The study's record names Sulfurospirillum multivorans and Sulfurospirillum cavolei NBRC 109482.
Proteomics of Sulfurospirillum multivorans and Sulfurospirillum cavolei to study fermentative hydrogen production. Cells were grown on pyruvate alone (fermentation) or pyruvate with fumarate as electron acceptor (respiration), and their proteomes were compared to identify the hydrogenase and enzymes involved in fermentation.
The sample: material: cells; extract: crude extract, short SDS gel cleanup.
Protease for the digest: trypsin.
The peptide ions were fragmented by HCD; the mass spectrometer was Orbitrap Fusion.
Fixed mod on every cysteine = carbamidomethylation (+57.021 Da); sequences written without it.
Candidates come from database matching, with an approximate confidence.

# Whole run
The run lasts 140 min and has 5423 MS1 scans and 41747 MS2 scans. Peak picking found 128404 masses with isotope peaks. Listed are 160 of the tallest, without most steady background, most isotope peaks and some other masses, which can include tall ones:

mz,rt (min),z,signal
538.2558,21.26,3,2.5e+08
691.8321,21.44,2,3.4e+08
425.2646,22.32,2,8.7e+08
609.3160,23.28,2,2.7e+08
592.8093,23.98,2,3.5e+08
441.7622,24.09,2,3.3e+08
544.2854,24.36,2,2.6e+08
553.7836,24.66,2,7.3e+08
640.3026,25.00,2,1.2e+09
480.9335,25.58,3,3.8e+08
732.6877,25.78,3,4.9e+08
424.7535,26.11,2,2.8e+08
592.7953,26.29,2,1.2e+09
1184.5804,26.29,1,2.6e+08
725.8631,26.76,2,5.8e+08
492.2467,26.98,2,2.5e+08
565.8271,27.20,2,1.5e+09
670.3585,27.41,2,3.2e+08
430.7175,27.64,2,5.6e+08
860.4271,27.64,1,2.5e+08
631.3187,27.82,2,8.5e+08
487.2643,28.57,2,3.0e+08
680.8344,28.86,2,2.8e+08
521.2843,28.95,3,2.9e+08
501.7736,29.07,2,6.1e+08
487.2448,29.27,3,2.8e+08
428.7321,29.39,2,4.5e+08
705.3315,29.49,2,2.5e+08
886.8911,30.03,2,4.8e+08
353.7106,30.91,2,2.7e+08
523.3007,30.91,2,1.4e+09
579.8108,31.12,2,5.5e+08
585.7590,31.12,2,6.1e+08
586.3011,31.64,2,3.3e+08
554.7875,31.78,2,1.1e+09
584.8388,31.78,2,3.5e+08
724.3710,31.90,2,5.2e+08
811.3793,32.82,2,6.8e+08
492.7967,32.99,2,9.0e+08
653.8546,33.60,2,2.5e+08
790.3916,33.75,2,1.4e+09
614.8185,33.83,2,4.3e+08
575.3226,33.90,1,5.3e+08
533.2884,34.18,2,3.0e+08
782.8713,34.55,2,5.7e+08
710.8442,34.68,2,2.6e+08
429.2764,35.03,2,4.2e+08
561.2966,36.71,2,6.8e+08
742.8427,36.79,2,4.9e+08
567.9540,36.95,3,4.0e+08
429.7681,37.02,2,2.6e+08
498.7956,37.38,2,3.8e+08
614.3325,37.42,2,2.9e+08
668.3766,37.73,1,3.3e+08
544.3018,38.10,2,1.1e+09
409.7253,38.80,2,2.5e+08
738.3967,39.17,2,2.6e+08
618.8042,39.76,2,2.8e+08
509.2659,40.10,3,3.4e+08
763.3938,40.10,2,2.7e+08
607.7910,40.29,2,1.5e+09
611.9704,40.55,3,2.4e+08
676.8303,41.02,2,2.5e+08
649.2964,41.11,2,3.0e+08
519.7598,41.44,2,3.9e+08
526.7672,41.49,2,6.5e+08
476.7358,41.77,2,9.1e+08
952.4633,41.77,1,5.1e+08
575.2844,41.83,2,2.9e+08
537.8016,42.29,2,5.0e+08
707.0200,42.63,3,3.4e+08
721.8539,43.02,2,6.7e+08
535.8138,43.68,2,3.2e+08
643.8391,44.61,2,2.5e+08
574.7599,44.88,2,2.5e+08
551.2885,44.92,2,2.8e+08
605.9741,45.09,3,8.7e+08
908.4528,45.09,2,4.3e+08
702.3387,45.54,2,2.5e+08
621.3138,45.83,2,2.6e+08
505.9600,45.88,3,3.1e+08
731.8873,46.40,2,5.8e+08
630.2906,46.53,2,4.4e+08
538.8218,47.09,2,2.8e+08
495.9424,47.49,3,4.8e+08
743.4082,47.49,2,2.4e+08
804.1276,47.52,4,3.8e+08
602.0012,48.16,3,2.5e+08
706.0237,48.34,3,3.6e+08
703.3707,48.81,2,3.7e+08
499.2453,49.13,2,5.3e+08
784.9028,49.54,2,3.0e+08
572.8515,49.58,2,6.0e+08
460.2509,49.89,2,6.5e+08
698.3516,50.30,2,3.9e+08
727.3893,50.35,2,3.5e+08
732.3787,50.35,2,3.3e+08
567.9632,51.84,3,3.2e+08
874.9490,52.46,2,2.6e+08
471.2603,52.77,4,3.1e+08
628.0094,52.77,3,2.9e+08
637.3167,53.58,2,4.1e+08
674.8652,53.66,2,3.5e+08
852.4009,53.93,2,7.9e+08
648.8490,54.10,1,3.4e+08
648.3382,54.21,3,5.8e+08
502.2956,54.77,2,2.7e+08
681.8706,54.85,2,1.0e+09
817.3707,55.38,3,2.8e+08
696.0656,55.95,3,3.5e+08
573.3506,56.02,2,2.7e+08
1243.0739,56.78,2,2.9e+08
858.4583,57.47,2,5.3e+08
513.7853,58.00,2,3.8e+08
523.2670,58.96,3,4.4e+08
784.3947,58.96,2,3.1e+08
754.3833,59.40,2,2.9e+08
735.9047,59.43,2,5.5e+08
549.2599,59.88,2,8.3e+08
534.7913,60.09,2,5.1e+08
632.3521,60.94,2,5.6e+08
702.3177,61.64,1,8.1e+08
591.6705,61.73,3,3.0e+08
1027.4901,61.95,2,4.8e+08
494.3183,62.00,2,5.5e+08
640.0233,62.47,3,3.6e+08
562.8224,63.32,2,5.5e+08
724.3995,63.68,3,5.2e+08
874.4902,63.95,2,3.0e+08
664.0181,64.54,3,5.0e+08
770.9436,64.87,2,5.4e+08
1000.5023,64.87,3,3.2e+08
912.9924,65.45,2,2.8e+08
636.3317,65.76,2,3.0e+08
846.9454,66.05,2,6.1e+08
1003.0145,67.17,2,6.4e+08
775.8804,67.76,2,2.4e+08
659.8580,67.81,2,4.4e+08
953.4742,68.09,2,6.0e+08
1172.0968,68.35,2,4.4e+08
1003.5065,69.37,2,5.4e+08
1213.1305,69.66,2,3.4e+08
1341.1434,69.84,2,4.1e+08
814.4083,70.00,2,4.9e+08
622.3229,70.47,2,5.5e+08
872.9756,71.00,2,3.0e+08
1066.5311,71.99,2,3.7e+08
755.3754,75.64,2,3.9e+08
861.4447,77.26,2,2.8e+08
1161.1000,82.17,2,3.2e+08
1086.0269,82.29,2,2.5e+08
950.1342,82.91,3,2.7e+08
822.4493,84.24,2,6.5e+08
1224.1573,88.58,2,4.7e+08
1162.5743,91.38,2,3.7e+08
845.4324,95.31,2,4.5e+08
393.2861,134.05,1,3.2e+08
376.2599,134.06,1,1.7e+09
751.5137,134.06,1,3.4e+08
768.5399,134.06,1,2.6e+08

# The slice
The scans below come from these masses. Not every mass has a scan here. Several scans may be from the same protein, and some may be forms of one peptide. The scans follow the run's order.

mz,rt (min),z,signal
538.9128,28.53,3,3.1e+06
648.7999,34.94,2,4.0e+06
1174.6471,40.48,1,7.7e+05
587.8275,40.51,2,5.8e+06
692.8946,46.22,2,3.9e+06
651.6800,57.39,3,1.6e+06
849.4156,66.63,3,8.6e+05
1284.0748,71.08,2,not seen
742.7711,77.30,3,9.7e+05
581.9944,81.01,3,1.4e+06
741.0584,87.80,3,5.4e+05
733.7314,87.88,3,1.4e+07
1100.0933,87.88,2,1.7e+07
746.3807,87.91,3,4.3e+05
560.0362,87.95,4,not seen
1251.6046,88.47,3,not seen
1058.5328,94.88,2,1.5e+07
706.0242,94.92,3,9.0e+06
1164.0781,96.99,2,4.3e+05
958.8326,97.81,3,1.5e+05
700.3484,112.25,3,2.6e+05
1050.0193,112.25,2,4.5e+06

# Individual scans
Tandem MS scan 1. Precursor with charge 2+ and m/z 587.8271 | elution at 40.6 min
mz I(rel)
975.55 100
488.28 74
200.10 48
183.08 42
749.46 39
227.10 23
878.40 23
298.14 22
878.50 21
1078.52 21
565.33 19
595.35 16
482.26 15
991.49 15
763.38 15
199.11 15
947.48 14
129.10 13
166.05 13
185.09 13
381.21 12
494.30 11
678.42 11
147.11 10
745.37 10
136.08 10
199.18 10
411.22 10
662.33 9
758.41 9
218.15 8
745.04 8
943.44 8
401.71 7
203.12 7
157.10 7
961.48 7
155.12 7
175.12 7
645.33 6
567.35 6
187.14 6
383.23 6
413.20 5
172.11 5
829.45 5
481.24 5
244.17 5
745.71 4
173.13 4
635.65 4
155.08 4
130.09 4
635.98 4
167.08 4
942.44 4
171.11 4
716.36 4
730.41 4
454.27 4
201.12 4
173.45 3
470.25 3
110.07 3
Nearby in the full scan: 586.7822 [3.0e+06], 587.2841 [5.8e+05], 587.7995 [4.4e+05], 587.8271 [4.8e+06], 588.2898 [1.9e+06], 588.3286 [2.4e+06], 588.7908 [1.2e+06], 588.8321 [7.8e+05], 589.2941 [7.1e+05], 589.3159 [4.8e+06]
Ions assigned: 147.11 -> y1, 218.15 -> y2, 381.21 -> y3, 494.30 -> y4, 565.33 -> y5, 678.42 -> y6, 749.46 -> y7, 878.50 -> y8, 975.55 -> y9, 488.28 -> y9++, 200.10 -> b2, 129.10 -> y1-H2O, 130.09 -> y1-NH3, 201.12 -> y2-NH3, 183.08 -> b2-NH3, 172.11 -> a2, 199.11 -> int PE-CO, 227.10 -> int PE, 298.14 -> int PEA, 411.22 -> int PEAI, 482.26 -> int PEAIA, 595.35 -> int PEAIAL, 136.08 -> imm. Y
Peptide call: AQPEAIALYAK
Confidence: 0.99
Close rivals: -
From: GCN5-related N-acetyltransferase (SMUL_3221, A0AA86AR47)

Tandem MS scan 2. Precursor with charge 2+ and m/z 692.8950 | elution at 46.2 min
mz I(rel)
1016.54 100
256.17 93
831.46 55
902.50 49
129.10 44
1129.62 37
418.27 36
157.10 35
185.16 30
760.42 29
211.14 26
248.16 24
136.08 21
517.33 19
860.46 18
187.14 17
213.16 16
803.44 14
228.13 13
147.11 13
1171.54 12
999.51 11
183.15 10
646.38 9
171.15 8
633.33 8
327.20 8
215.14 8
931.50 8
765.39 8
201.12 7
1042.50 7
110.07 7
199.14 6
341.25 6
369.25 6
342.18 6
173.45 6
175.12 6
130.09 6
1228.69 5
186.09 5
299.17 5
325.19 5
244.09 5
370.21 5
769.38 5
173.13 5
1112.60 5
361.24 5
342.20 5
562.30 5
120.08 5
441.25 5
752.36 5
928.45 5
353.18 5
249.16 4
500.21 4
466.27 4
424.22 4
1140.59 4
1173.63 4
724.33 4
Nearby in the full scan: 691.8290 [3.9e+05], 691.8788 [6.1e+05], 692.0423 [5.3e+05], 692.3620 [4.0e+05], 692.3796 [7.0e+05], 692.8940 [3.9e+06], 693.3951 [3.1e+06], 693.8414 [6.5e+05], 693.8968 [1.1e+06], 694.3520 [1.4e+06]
Ions assigned: 147.11 -> y1, 248.16 -> y2, 361.24 -> y3, 418.27 -> y4, 517.33 -> y5, 646.38 -> y6, 760.42 -> y7, 831.46 -> y8, 902.50 -> y9, 1016.54 -> y10, 1129.62 -> y11, 1228.69 -> y12, 157.10 -> b2, 256.17 -> b3, 369.25 -> b4, 130.09 -> y1-NH3, 999.51 -> y10-NH3, 1112.60 -> y11-NH3, 466.27 -> b5-NH3, 129.10 -> a2, 341.25 -> a4, 171.15 -> int VV-CO, 185.16 -> int VI-CO, 186.09 -> int NA, 187.14 -> int IT-CO, 199.14 -> int VV, 213.16 -> int VI, 215.14 -> int IT, 228.13 -> int IN, 244.09 -> int NE, 299.17 -> int INA, 327.20 -> int VIN, 370.21 -> int INAA
Peptide call: GVVINAANEVGITK
Confidence: 0.99
Close rivals: -
From: 1-deoxy-D-xylulose 5-phosphate reductoisomerase (dxr, A0AA86ARH6)

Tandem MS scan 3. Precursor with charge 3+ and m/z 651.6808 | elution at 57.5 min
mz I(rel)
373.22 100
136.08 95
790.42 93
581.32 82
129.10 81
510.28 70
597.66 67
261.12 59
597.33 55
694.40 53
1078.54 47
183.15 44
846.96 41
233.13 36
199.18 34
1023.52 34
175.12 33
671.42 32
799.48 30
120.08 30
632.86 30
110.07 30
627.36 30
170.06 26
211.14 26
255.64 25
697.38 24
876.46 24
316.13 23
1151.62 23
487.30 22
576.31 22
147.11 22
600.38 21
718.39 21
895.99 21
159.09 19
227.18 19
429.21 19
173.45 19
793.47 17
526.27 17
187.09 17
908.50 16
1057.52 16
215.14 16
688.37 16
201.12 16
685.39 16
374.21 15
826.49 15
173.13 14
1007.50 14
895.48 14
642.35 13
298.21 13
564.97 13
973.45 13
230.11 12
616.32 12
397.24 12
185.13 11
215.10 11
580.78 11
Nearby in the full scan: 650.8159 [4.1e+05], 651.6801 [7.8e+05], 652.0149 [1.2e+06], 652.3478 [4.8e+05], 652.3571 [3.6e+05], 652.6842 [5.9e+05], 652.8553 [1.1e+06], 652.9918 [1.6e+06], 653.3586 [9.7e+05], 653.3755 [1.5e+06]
Ions assigned: 175.12 -> y1, 373.22 -> y3, 510.28 -> y4, 255.64 -> y4++, 581.32 -> y5, 694.40 -> y6, 793.47 -> y7, 397.24 -> y7++, 908.50 -> y8, 1023.52 -> y9, 1151.62 -> y10, 576.31 -> y10++, 632.86 -> y11++, 697.38 -> y12++, 790.42 -> y13++, 846.96 -> y14++, 564.97 -> y14+++, 895.48 -> y15++, 597.33 -> y15+++, 261.12 -> b2, 374.21 -> b3, 580.78 -> b9++, 688.37 -> y12-H2O++, 233.13 -> a2, 183.15 -> int PI-CO, 185.13 -> int LA, 211.14 -> int PI, 215.10 -> int DV, 316.13 -> int WE, 429.21 -> int IWE, 526.27 -> int PIWE, 110.07 -> imm. H, 136.08 -> imm. Y, 159.09 -> imm. W, 597.66 -> y15+++ isotope, 895.99 -> y15++ isotope
Peptide call: YPIWEIKDDVLAHPTR
Confidence: 0.99
Close rivals: -
From: 1-deoxy-D-xylulose 5-phosphate reductoisomerase (dxr, A0AA86ARH6)

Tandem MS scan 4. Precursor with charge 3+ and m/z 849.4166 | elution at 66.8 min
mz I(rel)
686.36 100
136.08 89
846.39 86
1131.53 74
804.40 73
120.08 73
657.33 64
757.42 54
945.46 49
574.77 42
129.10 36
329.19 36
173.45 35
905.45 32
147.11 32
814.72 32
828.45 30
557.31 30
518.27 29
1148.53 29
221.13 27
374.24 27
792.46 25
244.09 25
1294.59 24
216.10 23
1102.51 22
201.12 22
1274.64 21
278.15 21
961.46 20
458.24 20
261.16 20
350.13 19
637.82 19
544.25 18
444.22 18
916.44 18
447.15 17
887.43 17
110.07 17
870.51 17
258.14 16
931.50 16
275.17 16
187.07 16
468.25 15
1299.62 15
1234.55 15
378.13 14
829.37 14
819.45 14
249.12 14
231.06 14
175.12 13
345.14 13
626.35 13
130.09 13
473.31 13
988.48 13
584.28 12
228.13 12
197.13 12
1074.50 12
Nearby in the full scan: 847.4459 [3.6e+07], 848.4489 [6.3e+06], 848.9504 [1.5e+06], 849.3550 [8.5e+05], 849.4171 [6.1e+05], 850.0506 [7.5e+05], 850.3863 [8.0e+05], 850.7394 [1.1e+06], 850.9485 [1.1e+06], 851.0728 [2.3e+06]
Ions assigned: 175.12 -> y1, 329.19 -> y3, 458.24 -> y4, 557.31 -> y5, 757.42 -> y7, 870.51 -> y8, 228.13 -> b2, 626.35 -> b6, 136.08 -> imm. Y
Peptide call: LNPSTLPNAGEM(ox)GYSQISIVEPGR
Confidence: 0.85
Close rivals: none of these [0.15]
From: Endoribonuclease L-PSP (SMUL_1282, A0AA86DXY3)

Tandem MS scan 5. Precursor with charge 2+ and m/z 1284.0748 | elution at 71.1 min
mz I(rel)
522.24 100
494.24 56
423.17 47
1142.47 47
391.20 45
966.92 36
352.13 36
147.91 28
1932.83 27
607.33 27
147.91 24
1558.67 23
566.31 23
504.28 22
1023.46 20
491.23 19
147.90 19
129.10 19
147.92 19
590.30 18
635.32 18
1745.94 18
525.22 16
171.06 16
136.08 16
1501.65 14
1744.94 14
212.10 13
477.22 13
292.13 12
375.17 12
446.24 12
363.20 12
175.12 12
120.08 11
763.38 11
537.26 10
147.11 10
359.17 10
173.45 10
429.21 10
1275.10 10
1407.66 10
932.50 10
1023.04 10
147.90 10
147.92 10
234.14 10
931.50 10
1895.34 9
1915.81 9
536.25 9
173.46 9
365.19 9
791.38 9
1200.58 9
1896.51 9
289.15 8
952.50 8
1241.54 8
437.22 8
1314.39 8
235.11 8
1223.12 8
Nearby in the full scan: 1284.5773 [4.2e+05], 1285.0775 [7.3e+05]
Ions assigned: 147.11 -> y1, 234.14 -> y2, 365.19 -> y3, 525.22 -> y4, 1142.47 -> y10, 1241.54 -> y11, 1501.65 -> y13, 1558.67 -> y14, 1932.83 -> y17, 966.92 -> y17++, 1023.46 -> y18++, 352.13 -> b3, 423.17 -> b4, 522.24 -> b5, 635.32 -> b6, 129.10 -> y1-H2O, 1915.81 -> y17-NH3, 494.24 -> a5, 607.33 -> a6, 212.10 -> int PN, 235.11 -> int YA, 292.13 -> int GYA, 375.17 -> int PNY, 391.20 -> int GYAV, 136.08 -> imm. Y
Peptide call: MGYAVIPNYGPYVGMENSVCMSK
Confidence: 0.99
Close rivals: -
From: GCN5-related N-acetyltransferase (SMUL_3221, A0AA86AR47)

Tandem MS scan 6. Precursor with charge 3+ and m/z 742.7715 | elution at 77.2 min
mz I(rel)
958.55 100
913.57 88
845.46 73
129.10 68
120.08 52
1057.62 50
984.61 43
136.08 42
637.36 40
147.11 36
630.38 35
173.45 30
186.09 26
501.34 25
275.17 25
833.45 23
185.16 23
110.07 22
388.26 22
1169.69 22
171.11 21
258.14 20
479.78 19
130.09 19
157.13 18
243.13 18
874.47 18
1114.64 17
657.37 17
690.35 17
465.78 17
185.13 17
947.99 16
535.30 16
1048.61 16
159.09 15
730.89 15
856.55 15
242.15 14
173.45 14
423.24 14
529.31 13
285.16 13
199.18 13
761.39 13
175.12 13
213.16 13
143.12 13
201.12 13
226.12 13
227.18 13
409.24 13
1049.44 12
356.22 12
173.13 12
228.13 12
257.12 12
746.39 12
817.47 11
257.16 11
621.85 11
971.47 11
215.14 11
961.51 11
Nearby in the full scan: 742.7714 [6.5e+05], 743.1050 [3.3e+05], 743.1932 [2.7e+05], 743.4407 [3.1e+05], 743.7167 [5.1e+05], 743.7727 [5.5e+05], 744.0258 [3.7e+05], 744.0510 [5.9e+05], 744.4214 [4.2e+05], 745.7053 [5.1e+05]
Ions assigned: 147.11 -> y1, 275.17 -> y2, 388.26 -> y3, 501.34 -> y4, 630.38 -> y5, 856.55 -> y7, 913.57 -> y8, 984.61 -> y9, 1169.69 -> y11, 185.13 -> b2, 535.30 -> b5, 746.39 -> b7, 845.46 -> b8, 423.24 -> b8++, 958.55 -> b9, 479.78 -> b9++, 1057.62 -> b10, 529.31 -> b10++, 1114.64 -> b11, 621.85 -> b12++, 657.37 -> b13++, 129.10 -> y1-H2O, 130.09 -> y1-NH3, 257.16 -> y2-H2O, 258.14 -> y2-NH3, 157.13 -> a2, 817.47 -> a8, 143.12 -> int GI-CO, 171.11 -> int GI, 185.16 -> int LV-CO, 186.09 -> int GQ, 199.18 -> int IL-CO, 213.16 -> int LV, 215.14 -> int LE-CO, 227.18 -> int IL, 242.15 -> int LQ, 243.13 -> int LE, 257.12 -> int GQA, 285.16 -> int VGQ, 356.22 -> int ILE, 110.07 -> imm. H
Peptide call: ALVNHPNVLVGQAGILELLQK
Confidence: 0.99
Close rivals: -
From: 1-deoxy-D-xylulose 5-phosphate reductoisomerase (dxr, A0AA86ARH6)
Probably co-isolated: DIKDAAEIDVDGIIAPMVESK (3+), giving 690.35 -> y6, 761.39 -> y7, 874.47 -> y8, 971.47 -> b9

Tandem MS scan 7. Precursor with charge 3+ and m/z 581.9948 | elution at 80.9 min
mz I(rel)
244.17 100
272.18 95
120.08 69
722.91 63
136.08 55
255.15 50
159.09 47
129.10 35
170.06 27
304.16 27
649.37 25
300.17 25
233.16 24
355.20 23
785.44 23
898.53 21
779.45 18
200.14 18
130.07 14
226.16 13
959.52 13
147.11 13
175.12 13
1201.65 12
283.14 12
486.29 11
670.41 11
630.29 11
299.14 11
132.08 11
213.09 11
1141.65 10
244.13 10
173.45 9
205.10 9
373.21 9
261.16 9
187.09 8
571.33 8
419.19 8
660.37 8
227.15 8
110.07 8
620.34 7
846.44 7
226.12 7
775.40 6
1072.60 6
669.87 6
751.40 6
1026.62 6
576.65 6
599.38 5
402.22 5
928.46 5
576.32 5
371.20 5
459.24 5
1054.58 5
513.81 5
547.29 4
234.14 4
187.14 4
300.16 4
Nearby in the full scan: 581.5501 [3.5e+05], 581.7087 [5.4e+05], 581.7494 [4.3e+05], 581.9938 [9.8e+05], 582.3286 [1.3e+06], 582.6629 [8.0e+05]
Ions assigned: 147.11 -> y1, 244.17 -> y2, 373.21 -> y3, 486.29 -> y4, 599.38 -> y5, 670.41 -> y6, 785.44 -> y7, 898.53 -> y8, 1026.62 -> y9, 513.81 -> y9++, 1141.65 -> y10, 571.33 -> y10++, 649.37 -> y12++, 722.91 -> y13++, 779.45 -> y14++, 300.17 -> b2, 129.10 -> y1-H2O, 226.16 -> y2-H2O, 355.20 -> y3-H2O, 272.18 -> a2, 576.32 -> p-NH3+++, 205.10 -> int FG, 233.16 -> int LF-CO, 244.13 -> int DK, 261.16 -> int LF, 300.16 -> int LDA, 419.19 -> int FGVD, 120.08 -> imm. F, 159.09 -> imm. W, 576.65 -> p-NH3+++ isotope
Peptide call: WLFGVDKLDAIIEPK
Confidence: 0.99
Close rivals: -
From: 1-deoxy-D-xylulose 5-phosphate reductoisomerase (dxr, A0AA86ARH6)

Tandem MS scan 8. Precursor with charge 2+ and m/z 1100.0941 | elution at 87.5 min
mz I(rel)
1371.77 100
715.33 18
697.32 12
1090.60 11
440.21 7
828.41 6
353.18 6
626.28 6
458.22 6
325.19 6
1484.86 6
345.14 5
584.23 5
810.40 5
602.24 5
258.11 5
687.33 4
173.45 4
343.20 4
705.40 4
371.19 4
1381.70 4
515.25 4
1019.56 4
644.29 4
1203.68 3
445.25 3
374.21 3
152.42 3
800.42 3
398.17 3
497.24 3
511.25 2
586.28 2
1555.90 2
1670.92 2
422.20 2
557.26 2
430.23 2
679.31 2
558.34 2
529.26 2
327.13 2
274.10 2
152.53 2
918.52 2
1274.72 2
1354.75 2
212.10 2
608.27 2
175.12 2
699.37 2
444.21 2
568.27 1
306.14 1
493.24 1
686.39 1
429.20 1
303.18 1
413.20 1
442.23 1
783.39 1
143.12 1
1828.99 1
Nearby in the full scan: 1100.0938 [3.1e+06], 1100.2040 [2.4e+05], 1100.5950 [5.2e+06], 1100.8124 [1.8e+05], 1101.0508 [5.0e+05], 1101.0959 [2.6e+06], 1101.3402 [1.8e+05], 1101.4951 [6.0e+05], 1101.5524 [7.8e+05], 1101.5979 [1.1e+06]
Ions assigned: 175.12 -> y1, 303.18 -> y2, 374.21 -> y3, 445.25 -> y4, 558.34 -> y5, 705.40 -> y6, 918.52 -> y8, 1019.56 -> y9, 1090.60 -> y10, 1203.68 -> y11, 1274.72 -> y12, 1371.77 -> y13, 686.39 -> y13++, 1484.86 -> y14, 1555.90 -> y15, 1670.92 -> y16, 1828.99 -> y18, 258.11 -> b3, 371.19 -> b4, 458.22 -> b5, 529.26 -> b6, 644.29 -> b7, 715.33 -> b8, 828.41 -> b9, 1354.75 -> y13-NH3, 353.18 -> b4-H2O, 440.21 -> b5-H2O, 511.25 -> b6-H2O, 626.28 -> b7-H2O, 697.32 -> b8-H2O, 810.40 -> b9-H2O, 343.20 -> a4, 430.23 -> a5, 687.33 -> a8, 800.42 -> a9, 274.10 -> int SAD, 345.14 -> int SADA
Peptide call: EAGISADAIPAIATNVFLAAQR
Confidence: 0.99
Close rivals: -
From: NADH-dependent butanol dehydrogenase A (SMUL_2638, A0AA86AP85)

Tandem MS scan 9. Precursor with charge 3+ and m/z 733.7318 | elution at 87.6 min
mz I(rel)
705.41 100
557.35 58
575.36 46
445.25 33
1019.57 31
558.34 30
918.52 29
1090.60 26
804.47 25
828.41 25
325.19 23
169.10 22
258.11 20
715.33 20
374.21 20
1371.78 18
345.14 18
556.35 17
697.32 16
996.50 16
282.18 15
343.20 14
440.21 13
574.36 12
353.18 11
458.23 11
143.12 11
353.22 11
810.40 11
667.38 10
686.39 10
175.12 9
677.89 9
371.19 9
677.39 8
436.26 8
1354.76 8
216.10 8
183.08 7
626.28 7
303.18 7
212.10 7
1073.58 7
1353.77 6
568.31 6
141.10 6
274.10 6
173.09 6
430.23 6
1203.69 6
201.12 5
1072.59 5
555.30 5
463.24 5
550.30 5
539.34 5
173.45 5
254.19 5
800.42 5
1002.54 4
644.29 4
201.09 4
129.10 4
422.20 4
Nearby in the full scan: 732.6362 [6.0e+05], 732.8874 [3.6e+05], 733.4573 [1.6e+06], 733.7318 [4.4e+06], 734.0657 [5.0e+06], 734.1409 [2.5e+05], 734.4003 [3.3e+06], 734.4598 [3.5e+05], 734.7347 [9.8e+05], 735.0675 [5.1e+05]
The same neutral mass as scan 8, at another charge and at about the same time. Recurring here: scan 8's y5, y6, y8, y9, y10, y11, y13 and y13++.
Ions assigned: 175.12 -> y1, 303.18 -> y2, 374.21 -> y3, 445.25 -> y4, 558.34 -> y5, 705.41 -> y6, 804.47 -> y7, 918.52 -> y8, 1019.57 -> y9, 1090.60 -> y10, 1203.69 -> y11, 1371.78 -> y13, 686.39 -> y13++, 201.09 -> b2, 258.11 -> b3, 371.19 -> b4, 458.23 -> b5, 644.29 -> b7, 715.33 -> b8, 828.41 -> b9, 996.50 -> b11, 1002.54 -> y9-NH3, 1072.59 -> y10-H2O, 1073.58 -> y10-NH3, 1353.77 -> y13-H2O, 1354.76 -> y13-NH3, 677.39 -> y13-H2O++, 677.89 -> y13-NH3++, 183.08 -> b2-H2O, 353.18 -> b4-H2O, 440.21 -> b5-H2O, 626.28 -> b7-H2O, 697.32 -> b8-H2O, 810.40 -> b9-H2O, 173.09 -> a2, 343.20 -> a4, 430.23 -> a5, 800.42 -> a9, 141.10 -> int PA-CO, 169.10 -> int PA, 201.12 -> int IS, 216.10 -> int TN, 274.10 -> int SAD, 282.18 -> int AIP, 345.14 -> int SADA, 353.22 -> int AIPA, 568.31 -> int PAIATN
Peptide call: EAGISADAIPAIATNVFLAAQR
Confidence: 0.99
Close rivals: -
From: NADH-dependent butanol dehydrogenase A (SMUL_2638, A0AA86AP85)

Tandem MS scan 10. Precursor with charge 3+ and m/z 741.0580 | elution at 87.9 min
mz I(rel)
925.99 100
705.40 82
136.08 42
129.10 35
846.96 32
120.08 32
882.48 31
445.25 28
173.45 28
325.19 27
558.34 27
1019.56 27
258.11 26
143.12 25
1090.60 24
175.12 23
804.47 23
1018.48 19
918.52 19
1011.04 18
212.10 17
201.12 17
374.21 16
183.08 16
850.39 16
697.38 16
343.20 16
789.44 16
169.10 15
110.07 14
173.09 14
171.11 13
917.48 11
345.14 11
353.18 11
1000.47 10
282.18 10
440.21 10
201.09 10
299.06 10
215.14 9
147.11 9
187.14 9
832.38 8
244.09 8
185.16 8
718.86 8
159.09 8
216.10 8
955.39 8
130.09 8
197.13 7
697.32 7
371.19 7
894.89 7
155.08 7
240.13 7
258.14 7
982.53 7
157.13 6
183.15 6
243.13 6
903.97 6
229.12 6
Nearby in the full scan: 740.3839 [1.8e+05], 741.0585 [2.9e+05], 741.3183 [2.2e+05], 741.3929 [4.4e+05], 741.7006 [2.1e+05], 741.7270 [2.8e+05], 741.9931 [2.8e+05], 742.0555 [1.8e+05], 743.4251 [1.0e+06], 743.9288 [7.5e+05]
Relative to scan 8, this peptide measures about 21.98 Da heavier. Recurring here: that scan's y1, y3, y4, y5, y6, y8, y9 and y10. Shifted by that mass: scan 8's b9 to 850.39.
Ions assigned: 175.12 -> y1, 374.21 -> y3, 445.25 -> y4, 558.34 -> y5, 705.40 -> y6, 804.47 -> y7, 918.52 -> y8, 1019.56 -> y9, 1090.60 -> y10, 846.96 -> y16++, 882.48 -> y17++, 925.99 -> y18++, 982.53 -> y19++, 1011.04 -> y20++, 201.09 -> b2, 258.11 -> b3, 371.19 -> b4, 850.39 -> b9, 1018.48 -> b11, 917.48 -> y18-NH3++, 183.08 -> b2-H2O, 353.18 -> b4-H2O, 440.21 -> b5-H2O, 832.38 -> b9-H2O, 1000.47 -> b11-H2O, 173.09 -> a2, 343.20 -> a4, 143.12 -> int GI-CO, 169.10 -> int PA, 171.11 -> int GI, 201.12 -> int IS, 216.10 -> int TN, 240.13 -> int GIS-H2O, 258.14 -> int GIS, 282.18 -> int AIP, 120.08 -> imm. F
Peptide call: EAGISADAIPAIATNVFLAAQR with a sodium ion in place of a proton (+21.982 Da) (unlocalised)
Confidence: 0.90
Close rivals: -
From: NADH-dependent butanol dehydrogenase A (SMUL_2638, A0AA86AP85)

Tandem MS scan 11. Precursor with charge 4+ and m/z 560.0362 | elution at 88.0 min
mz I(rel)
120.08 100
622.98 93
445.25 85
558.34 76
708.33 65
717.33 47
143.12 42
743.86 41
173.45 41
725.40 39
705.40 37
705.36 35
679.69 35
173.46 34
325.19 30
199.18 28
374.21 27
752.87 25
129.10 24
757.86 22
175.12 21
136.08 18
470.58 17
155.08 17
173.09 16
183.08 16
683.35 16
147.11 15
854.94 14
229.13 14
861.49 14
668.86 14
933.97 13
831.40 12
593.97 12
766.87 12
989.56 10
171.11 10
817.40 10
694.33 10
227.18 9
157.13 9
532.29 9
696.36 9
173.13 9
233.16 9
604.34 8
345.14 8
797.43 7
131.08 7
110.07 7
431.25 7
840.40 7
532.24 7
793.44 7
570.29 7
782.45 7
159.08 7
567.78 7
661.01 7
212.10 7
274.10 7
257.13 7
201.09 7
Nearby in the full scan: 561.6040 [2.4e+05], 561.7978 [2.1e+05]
Ions assigned: -
Peptide call: none found

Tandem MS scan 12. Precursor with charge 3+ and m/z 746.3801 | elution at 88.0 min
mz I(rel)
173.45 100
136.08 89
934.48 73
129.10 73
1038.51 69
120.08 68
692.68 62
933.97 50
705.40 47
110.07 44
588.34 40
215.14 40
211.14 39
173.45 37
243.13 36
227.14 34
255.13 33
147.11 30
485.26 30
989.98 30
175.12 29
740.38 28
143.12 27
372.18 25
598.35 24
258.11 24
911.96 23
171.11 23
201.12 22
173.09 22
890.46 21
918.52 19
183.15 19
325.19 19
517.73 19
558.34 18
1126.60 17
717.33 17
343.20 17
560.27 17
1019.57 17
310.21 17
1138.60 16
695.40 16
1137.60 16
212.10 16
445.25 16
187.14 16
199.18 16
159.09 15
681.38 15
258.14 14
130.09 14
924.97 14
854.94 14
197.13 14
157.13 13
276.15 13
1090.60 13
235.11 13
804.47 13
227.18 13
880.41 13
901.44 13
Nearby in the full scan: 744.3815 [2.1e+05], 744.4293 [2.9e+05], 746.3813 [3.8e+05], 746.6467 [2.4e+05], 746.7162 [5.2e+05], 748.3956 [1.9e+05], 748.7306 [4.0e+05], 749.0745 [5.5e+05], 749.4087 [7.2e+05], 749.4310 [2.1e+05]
Relative to scan 8, this peptide measures about 37.94 Da heavier. The peaks in common include scan 8's b3, y1, y4, y5, y6, y8, y9 and y10.
Ions assigned: 175.12 -> y1, 445.25 -> y4, 558.34 -> y5, 705.40 -> y6, 804.47 -> y7, 918.52 -> y8, 1019.57 -> y9, 1090.60 -> y10, 854.94 -> y16++, 890.46 -> y17++, 933.97 -> y18++, 258.11 -> b3, 924.97 -> y18-H2O++, 173.09 -> a2, 740.38 -> p-H2O+++, 258.14 -> int GIS, 120.08 -> imm. F, 934.48 -> y18++ isotope
Peptide call: EAGISADAIPAIATNVFLAAQR, carrying a calcium ion in place of two protons (+37.947 Da) at an undetermined site
Confidence: 0.90
Close rivals: -
From: NADH-dependent butanol dehydrogenase A (SMUL_2638, A0AA86AP85)

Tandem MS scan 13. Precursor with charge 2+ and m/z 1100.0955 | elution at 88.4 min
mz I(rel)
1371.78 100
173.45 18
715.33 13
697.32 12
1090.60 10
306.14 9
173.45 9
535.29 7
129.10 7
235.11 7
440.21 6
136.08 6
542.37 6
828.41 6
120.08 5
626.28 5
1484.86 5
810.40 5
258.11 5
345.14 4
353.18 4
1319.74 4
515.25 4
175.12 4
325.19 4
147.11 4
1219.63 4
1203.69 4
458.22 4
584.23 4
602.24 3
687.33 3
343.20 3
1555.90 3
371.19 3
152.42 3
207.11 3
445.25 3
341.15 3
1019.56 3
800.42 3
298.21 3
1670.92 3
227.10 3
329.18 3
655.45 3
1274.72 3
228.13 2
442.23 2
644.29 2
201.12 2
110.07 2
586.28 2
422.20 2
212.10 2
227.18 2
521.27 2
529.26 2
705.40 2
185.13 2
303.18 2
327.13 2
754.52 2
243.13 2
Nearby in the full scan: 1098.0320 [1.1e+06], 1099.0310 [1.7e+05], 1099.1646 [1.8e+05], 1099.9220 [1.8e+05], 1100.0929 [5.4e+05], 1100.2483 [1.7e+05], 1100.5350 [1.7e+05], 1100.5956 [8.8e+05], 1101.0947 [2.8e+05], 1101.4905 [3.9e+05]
The same precursor as scan 8. Recurring here: that scan's y9, y10, y11, y12, y13, y14, y15 and y16.
Ions assigned: 175.12 -> y1, 303.18 -> y2, 445.25 -> y4, 705.40 -> y6, 1019.56 -> y9, 1090.60 -> y10, 1203.69 -> y11, 1274.72 -> y12, 1371.78 -> y13, 1484.86 -> y14, 1555.90 -> y15, 1670.92 -> y16, 258.11 -> b3, 371.19 -> b4, 458.22 -> b5, 529.26 -> b6, 644.29 -> b7, 715.33 -> b8, 828.41 -> b9, 353.18 -> b4-H2O, 440.21 -> b5-H2O, 626.28 -> b7-H2O, 697.32 -> b8-H2O, 810.40 -> b9-H2O, 343.20 -> a4, 687.33 -> a8, 800.42 -> a9, 185.13 -> int AI, 201.12 -> int IS, 329.18 -> int AGIS, 345.14 -> int SADA, 120.08 -> imm. F
Peptide call: EAGISADAIPAIATNVFLAAQR
Confidence: 0.99
Close rivals: -
From: NADH-dependent butanol dehydrogenase A (SMUL_2638, A0AA86AP85)

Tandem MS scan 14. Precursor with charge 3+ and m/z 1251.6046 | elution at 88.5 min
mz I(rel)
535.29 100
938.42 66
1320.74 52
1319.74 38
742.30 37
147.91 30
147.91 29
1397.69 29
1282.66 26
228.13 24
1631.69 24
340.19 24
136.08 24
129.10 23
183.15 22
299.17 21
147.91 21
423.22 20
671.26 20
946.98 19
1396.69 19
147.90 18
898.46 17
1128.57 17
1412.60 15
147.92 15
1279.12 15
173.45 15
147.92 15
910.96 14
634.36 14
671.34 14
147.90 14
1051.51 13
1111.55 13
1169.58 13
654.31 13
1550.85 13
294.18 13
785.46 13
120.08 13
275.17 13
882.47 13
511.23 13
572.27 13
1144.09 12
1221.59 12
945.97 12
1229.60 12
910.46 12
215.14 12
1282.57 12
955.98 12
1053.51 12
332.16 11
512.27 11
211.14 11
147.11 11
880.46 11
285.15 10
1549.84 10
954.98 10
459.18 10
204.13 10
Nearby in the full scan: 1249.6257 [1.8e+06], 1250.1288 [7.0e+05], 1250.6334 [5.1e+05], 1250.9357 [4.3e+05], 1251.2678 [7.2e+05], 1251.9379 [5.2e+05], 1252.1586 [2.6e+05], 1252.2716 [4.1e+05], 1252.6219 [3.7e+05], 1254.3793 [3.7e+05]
Ions assigned: 147.11 -> y1, 294.18 -> y2, 511.23 -> y4, 671.26 -> y5, 742.30 -> y6, 938.42 -> y8, 1051.51 -> y9, 228.13 -> b2, 299.17 -> b3, 1396.69 -> b12, 129.10 -> y1-H2O, 945.97 -> b17-NH3++, 1397.69 -> b25-H2O++, 340.19 -> int PIE, 512.27 -> int PIETA, 120.08 -> imm. F, 136.08 -> imm. Y
Peptide call: VQALYDQHNVIDPIETALVGYEDDLPVACGCFK isolated at M+3
Confidence: 0.80
Close rivals: VQALYDQHN(deam)VIDPIETALVGYEDDLPVACGCFK isolated at M+2 [0.10]; none of these [0.10]
From: GCN5-related N-acetyltransferase (SMUL_3221, A0AA86AR47)

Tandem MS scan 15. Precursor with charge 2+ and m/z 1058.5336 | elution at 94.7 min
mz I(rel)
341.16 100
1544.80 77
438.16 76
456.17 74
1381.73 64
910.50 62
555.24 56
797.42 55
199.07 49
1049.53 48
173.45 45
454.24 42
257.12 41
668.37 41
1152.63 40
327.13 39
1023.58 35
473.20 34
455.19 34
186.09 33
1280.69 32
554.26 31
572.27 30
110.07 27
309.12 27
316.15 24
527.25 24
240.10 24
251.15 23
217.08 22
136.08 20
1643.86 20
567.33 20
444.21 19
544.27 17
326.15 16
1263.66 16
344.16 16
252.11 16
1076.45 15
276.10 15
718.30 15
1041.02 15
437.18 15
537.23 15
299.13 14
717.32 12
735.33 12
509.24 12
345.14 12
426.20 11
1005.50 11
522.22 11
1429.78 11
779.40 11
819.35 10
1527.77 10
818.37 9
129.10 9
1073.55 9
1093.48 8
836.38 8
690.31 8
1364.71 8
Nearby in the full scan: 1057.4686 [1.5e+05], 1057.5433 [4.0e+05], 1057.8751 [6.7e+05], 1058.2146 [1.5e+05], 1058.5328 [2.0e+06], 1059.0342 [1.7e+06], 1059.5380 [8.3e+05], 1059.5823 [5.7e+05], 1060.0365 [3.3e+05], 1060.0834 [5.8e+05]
Ions assigned: 341.16 -> y3, 454.24 -> y4, 567.33 -> y5, 668.37 -> y6, 797.42 -> y7, 910.50 -> y8, 1023.58 -> y9, 1152.63 -> y10, 1280.69 -> y11, 1381.73 -> y12, 1544.80 -> y13, 1643.86 -> y14, 186.09 -> b2, 257.12 -> b3, 344.16 -> b4, 473.20 -> b5, 572.27 -> b6, 735.33 -> b7, 836.38 -> b8, 1093.48 -> b10, 779.40 -> y7-H2O, 1263.66 -> y11-NH3, 1364.71 -> y12-NH3, 1527.77 -> y13-NH3, 240.10 -> b3-NH3, 326.15 -> b4-H2O, 327.13 -> b4-NH3, 455.19 -> b5-H2O, 456.17 -> b5-NH3, 554.26 -> b6-H2O, 555.24 -> b6-NH3, 717.32 -> b7-H2O, 718.30 -> b7-NH3, 818.37 -> b8-H2O, 819.35 -> b8-NH3, 1076.45 -> b10-NH3, 1005.50 -> b18-NH3++, 544.27 -> a6, 1049.53 -> p-H2O++, 199.07 -> int SE-H2O, 217.08 -> int SE, 251.15 -> int LH, 252.11 -> int HN, 316.15 -> int SEV, 345.14 -> int GASE, 522.22 -> int YTQE, 110.07 -> imm. H, 136.08 -> imm. Y
Peptide call: QGASEVYTQEIIETILHNA
Confidence: 0.99
Close rivals: -
From: NADH-dependent butanol dehydrogenase A (SMUL_2638, A0AA86AP85)

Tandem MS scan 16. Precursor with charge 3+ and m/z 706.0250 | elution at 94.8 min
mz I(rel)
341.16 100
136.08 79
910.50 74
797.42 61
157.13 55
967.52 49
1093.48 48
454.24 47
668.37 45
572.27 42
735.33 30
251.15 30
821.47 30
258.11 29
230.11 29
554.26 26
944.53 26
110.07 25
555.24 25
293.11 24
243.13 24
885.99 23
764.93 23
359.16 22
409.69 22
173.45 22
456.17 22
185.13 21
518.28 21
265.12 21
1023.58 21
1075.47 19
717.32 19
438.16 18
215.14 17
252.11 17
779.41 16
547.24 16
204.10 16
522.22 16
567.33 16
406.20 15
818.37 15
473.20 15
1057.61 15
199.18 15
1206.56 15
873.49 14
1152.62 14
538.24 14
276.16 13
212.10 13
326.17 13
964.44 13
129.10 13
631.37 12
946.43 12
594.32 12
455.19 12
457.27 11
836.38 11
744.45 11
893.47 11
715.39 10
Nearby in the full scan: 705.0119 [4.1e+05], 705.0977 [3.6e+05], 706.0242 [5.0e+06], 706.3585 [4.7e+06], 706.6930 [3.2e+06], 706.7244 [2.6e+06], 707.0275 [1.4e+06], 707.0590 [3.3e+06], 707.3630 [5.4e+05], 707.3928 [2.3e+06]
Same neutral mass as scan 15, at another charge and at about the same time. The peaks in common include scan 15's y3, y4, y5, y6, y7, y8, y9 and y10.
Ions assigned: 204.10 -> y2, 341.16 -> y3, 454.24 -> y4, 567.33 -> y5, 668.37 -> y6, 797.42 -> y7, 910.50 -> y8, 1023.58 -> y9, 1152.62 -> y10, 473.20 -> b5, 572.27 -> b6, 735.33 -> b7, 836.38 -> b8, 964.44 -> b9, 1093.48 -> b10, 1206.56 -> b11, 779.41 -> y7-H2O, 893.47 -> y8-NH3, 455.19 -> b5-H2O, 456.17 -> b5-NH3, 554.26 -> b6-H2O, 555.24 -> b6-NH3, 717.32 -> b7-H2O, 818.37 -> b8-H2O, 946.43 -> b9-H2O, 1075.47 -> b10-H2O, 212.10 -> int TQ-H2O, 215.14 -> int TI, 230.11 -> int TQ, 243.13 -> int EI, 251.15 -> int LH, 252.11 -> int HN, 258.11 -> int QE, 265.12 -> int YT, 359.16 -> int TQE, 457.27 -> int IIET, 522.22 -> int YTQE, 110.07 -> imm. H, 136.08 -> imm. Y
Peptide call: QGASEVYTQEIIETILHNA
Confidence: 0.99
Close rivals: -
From: NADH-dependent butanol dehydrogenase A (SMUL_2638, A0AA86AP85)
Probably co-isolated: ALYELVEDKLAELILEEK (3+), giving 185.13 -> b2, 276.16 -> y2, 518.28 -> y4, 631.37 -> y5, 744.45 -> y6, 873.49 -> y7, 944.53 -> y8, 1057.61 -> y9

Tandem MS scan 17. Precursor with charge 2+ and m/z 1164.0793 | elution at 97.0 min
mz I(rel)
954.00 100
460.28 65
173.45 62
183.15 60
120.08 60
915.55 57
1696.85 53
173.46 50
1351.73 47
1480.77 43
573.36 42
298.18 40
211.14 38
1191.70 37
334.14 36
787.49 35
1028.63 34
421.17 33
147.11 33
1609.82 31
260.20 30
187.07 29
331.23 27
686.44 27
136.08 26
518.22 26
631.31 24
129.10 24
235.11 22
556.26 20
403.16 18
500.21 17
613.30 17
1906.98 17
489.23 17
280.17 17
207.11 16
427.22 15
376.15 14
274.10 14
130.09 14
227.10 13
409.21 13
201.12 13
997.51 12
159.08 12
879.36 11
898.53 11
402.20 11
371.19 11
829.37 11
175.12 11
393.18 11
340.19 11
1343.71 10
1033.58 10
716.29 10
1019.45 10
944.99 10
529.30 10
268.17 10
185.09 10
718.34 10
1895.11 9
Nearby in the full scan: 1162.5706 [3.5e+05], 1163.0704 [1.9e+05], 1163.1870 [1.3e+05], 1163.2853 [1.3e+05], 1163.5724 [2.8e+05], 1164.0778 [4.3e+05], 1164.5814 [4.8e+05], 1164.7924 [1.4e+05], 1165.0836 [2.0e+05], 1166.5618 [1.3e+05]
Ions assigned: 147.11 -> y1, 260.20 -> y2, 331.23 -> y3, 460.28 -> y4, 573.36 -> y5, 686.44 -> y6, 787.49 -> y7, 915.55 -> y8, 1028.63 -> y9, 1191.70 -> y10, 1351.73 -> y11, 1480.77 -> y12, 1609.82 -> y13, 1696.85 -> y14, 1906.98 -> y16, 954.00 -> y16++, 997.51 -> y17++, 187.07 -> b2, 334.14 -> b3, 421.17 -> b4, 518.22 -> b5, 631.31 -> b6, 718.34 -> b7, 129.10 -> y1-H2O, 130.09 -> y1-NH3, 898.53 -> y8-NH3, 944.99 -> y16-H2O++, 403.16 -> b4-H2O, 500.21 -> b5-H2O, 613.30 -> b6-H2O, 829.37 -> b8-H2O, 159.08 -> a2, 393.18 -> a4, 183.15 -> int PI-CO, 185.09 -> int SP, 201.12 -> int IS, 207.11 -> int FS-CO, 211.14 -> int PI, 235.11 -> int FS, 280.17 -> int SPI-H2O, 298.18 -> int SPI, 427.22 -> int PISE, 556.26 -> int PISEE, 716.29 -> int PISEEC, 120.08 -> imm. F, 136.08 -> imm. Y
Peptide call: GEFSPISEECYIQTLIEAIK
Confidence: 0.99
Close rivals: -
From: Fe-S oxidoreductase (SMUL_0236, A0AA86AL59)

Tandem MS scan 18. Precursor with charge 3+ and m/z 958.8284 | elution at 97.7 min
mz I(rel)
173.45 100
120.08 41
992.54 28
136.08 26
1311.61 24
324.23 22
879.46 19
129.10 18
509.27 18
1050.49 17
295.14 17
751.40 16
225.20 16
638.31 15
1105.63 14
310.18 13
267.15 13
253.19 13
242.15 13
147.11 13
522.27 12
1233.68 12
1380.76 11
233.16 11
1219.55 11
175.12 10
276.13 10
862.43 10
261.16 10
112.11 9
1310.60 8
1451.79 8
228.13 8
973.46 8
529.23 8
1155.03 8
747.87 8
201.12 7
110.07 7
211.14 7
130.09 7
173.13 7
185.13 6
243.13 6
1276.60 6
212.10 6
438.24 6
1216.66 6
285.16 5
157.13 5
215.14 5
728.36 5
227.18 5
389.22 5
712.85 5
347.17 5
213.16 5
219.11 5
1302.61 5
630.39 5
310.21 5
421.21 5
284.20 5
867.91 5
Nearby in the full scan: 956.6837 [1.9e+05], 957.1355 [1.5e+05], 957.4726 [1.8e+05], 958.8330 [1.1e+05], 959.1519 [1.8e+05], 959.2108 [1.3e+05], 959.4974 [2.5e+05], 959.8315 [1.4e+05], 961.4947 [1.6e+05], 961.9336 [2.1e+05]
Ions assigned: 147.11 -> y1, 310.18 -> y2, 438.24 -> y3, 509.27 -> y4, 638.31 -> y5, 751.40 -> y6, 879.46 -> y7, 992.54 -> y8, 1105.63 -> y9, 1233.68 -> y10, 1380.76 -> y11, 1451.79 -> y12, 295.14 -> b2, 522.27 -> b4, 1050.49 -> b9, 1310.60 -> b11, 129.10 -> y1-H2O, 130.09 -> y1-NH3, 421.21 -> y3-NH3, 862.43 -> y7-NH3, 1216.66 -> y10-NH3, 267.15 -> a2, 157.13 -> int LA-CO, 185.13 -> int LA, 212.10 -> int NP, 215.14 -> int LE-CO, 219.11 -> int AF, 227.18 -> int LI, 228.13 -> int LN, 233.16 -> int FL-CO, 242.15 -> int QL, 243.13 -> int LE, 261.16 -> int FL, 276.13 -> int FQ, 347.17 -> int AFQ, 389.22 -> int FQL, 529.23 -> int PTSEN, 120.08 -> imm. F, 136.08 -> imm. Y
Peptide call: FFLNPTSENPYLAFQLIQLEAQYK
Confidence: 0.99
Close rivals: -
From: Fe-S oxidoreductase (SMUL_0236, A0AA86AL59)

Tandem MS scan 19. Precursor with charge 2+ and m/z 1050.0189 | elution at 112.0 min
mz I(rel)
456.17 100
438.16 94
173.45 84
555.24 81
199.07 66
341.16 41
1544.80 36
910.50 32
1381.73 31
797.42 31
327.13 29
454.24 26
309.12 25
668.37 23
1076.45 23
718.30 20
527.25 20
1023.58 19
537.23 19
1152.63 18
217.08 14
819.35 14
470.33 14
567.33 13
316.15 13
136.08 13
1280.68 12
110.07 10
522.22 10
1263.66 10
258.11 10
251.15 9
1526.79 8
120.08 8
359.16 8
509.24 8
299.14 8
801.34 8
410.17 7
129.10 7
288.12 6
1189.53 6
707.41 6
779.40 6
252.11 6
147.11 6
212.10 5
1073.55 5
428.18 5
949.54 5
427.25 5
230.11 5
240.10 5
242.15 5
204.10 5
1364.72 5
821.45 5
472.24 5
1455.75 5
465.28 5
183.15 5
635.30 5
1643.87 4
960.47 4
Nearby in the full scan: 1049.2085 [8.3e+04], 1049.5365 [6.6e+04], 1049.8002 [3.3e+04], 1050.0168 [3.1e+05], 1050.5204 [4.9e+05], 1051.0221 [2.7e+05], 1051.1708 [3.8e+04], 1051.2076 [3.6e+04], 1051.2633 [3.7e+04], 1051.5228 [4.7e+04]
Compared with scan 15, this peptide measures about 17.03 Da lighter. Recurring here: scan 15's y7, y8, y9, y10, y11, y12, y13 and y14. Shifted by that mass: that scan's b3 to 240.10, b4 to 327.13, b5 to 456.17, b6 to 555.24, b7 to 718.30.
Ions assigned: 204.10 -> y2, 341.16 -> y3, 454.24 -> y4, 567.33 -> y5, 668.37 -> y6, 797.42 -> y7, 910.50 -> y8, 1023.58 -> y9, 1152.63 -> y10, 1280.68 -> y11, 1381.73 -> y12, 1544.80 -> y13, 1643.87 -> y14, 240.10 -> b3, 327.13 -> b4, 456.17 -> b5, 555.24 -> b6, 718.30 -> b7, 819.35 -> b8, 1076.45 -> b10, 1189.53 -> b11, 779.40 -> y7-H2O, 1263.66 -> y11-NH3, 1526.79 -> y13-H2O, 309.12 -> b4-H2O, 438.16 -> b5-H2O, 537.23 -> b6-H2O, 801.34 -> b8-H2O, 212.10 -> a3, 299.14 -> a4, 428.18 -> a5, 527.25 -> a6, 199.07 -> int SE-H2O, 217.08 -> int SE, 230.11 -> int TQ, 251.15 -> int LH, 252.11 -> int HN, 258.11 -> int QE, 288.12 -> int ASE, 316.15 -> int SEV, 359.16 -> int TQE, 465.28 -> int TILH, 472.24 -> int TQEI, 522.22 -> int YTQE, 110.07 -> imm. H, 136.08 -> imm. Y
Peptide call: (pyro)-QGASEVYTQEIIETILHNA
Confidence: 0.99
Close rivals: -
From: NADH-dependent butanol dehydrogenase A (SMUL_2638, A0AA86AP85)

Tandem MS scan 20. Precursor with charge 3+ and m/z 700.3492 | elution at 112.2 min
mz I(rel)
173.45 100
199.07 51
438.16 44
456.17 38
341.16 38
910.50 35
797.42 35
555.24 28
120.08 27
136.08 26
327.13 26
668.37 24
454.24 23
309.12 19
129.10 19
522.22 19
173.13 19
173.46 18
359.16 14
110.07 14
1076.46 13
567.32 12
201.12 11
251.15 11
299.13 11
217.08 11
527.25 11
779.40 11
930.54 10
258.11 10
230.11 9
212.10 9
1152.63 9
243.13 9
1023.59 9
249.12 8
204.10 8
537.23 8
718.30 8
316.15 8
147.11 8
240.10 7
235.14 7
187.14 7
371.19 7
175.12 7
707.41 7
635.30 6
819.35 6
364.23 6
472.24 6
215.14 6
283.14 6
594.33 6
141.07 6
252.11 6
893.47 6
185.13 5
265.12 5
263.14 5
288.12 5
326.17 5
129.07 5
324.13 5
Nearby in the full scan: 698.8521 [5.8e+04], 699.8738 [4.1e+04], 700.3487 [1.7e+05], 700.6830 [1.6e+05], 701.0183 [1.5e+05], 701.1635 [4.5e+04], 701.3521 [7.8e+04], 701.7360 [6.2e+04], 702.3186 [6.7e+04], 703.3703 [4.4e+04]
Same neutral mass as scan 19, at another charge and at about the same time. Recurring here: that scan's y3, y4, y5, y6, y7, y8, y9 and y10.
Ions assigned: 204.10 -> y2, 341.16 -> y3, 454.24 -> y4, 567.32 -> y5, 668.37 -> y6, 797.42 -> y7, 910.50 -> y8, 1023.59 -> y9, 1152.63 -> y10, 240.10 -> b3, 327.13 -> b4, 456.17 -> b5, 555.24 -> b6, 718.30 -> b7, 819.35 -> b8, 1076.46 -> b10, 324.13 -> y3-NH3, 779.40 -> y7-H2O, 893.47 -> y8-NH3, 309.12 -> b4-H2O, 438.16 -> b5-H2O, 537.23 -> b6-H2O, 141.07 -> a2, 212.10 -> a3, 299.13 -> a4, 527.25 -> a6, 129.07 -> int GA, 187.14 -> int TI-CO, 199.07 -> int SE-H2O, 215.14 -> int TI, 217.08 -> int SE, 230.11 -> int TQ, 235.14 -> int VY-CO, 243.13 -> int EI, 251.15 -> int LH, 252.11 -> int HN, 258.11 -> int QE, 263.14 -> int VY, 265.12 -> int YT, 288.12 -> int ASE, 316.15 -> int SEV, 359.16 -> int TQE, 364.23 -> int ILH, 371.19 -> int QEI, 472.24 -> int TQEI, 522.22 -> int YTQE, 110.07 -> imm. H, 136.08 -> imm. Y
Peptide call: (pyro)-QGASEVYTQEIIETILHNA
Confidence: 0.99
Close rivals: -
From: NADH-dependent butanol dehydrogenase A (SMUL_2638, A0AA86AP85)

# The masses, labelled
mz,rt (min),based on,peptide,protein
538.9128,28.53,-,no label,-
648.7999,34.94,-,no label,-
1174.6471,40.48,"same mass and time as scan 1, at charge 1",AQPEAIALYAK,GCN5-related N-acetyltransferase (A0AA86AR47)
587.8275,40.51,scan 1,AQPEAIALYAK,GCN5-related N-acetyltransferase (A0AA86AR47)
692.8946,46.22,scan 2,GVVINAANEVGITK,dxr
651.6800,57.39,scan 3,YPIWEIKDDVLAHPTR,dxr
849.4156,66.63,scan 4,LNPSTLPNAGEM(ox)GYSQISIVEPGR,Endoribonuclease L-PSP (A0AA86DXY3)
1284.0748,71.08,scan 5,MGYAVIPNYGPYVGMENSVCMSK,GCN5-related N-acetyltransferase (A0AA86AR47)
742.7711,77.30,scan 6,ALVNHPNVLVGQAGILELLQK,dxr
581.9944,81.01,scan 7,WLFGVDKLDAIIEPK,dxr
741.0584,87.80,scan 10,EAGISADAIPAIATNVFLAAQR with a sodium ion in place of a proton (+21.982 Da); the site is not settled,NADH-dependent butanol dehydrogenase A (A0AA86AP85)
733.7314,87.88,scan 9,EAGISADAIPAIATNVFLAAQR,NADH-dependent butanol dehydrogenase A (A0AA86AP85)
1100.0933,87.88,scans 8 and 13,EAGISADAIPAIATNVFLAAQR,NADH-dependent butanol dehydrogenase A (A0AA86AP85)
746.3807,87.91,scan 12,"EAGISADAIPAIATNVFLAAQR plus a calcium ion in place of two protons (+37.947 Da), site not determined",NADH-dependent butanol dehydrogenase A (A0AA86AP85)
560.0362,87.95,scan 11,no label,-
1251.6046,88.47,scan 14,VQALYDQHNVIDPIETALVGYEDDLPVACGCFK isolated at M+3 (uncertain),GCN5-related N-acetyltransferase (A0AA86AR47)
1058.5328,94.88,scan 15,QGASEVYTQEIIETILHNA,NADH-dependent butanol dehydrogenase A (A0AA86AP85)
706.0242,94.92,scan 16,QGASEVYTQEIIETILHNA,NADH-dependent butanol dehydrogenase A (A0AA86AP85)
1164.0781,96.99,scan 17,GEFSPISEECYIQTLIEAIK,Fe-S oxidoreductase (A0AA86AL59)
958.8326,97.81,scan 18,FFLNPTSENPYLAFQLIQLEAQYK,Fe-S oxidoreductase (A0AA86AL59)
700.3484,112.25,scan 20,(pyro)-QGASEVYTQEIIETILHNA,NADH-dependent butanol dehydrogenase A (A0AA86AP85)
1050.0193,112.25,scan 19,(pyro)-QGASEVYTQEIIETILHNA,NADH-dependent butanol dehydrogenase A (A0AA86AP85)

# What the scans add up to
- Scans 1, 5 and 14: 3 peptides of GCN5-related N-acetyltransferase (SMUL_3221, A0AA86AR47). These scans cover residues 31-63 and 113-146 of its 150 residues.
- Scans 2, 3, 6 and 7: 4 peptides of 1-deoxy-D-xylulose 5-phosphate reductoisomerase (dxr, A0AA86ARH6). These scans cover residues 58-78, 205-219 and 280-309 of its 356 residues.
- Scans 8, 9, 10, 12, 13, 15, 16, 19 and 20: 2 peptides of NADH-dependent butanol dehydrogenase A (SMUL_2638, A0AA86AP85). These scans cover residues 341-381 of its 381 residues.
- Scans 17 and 18: 2 peptides of Fe-S oxidoreductase (SMUL_0236, A0AA86AL59). These scans cover residues 63-86 and 251-270 of its 317 residues.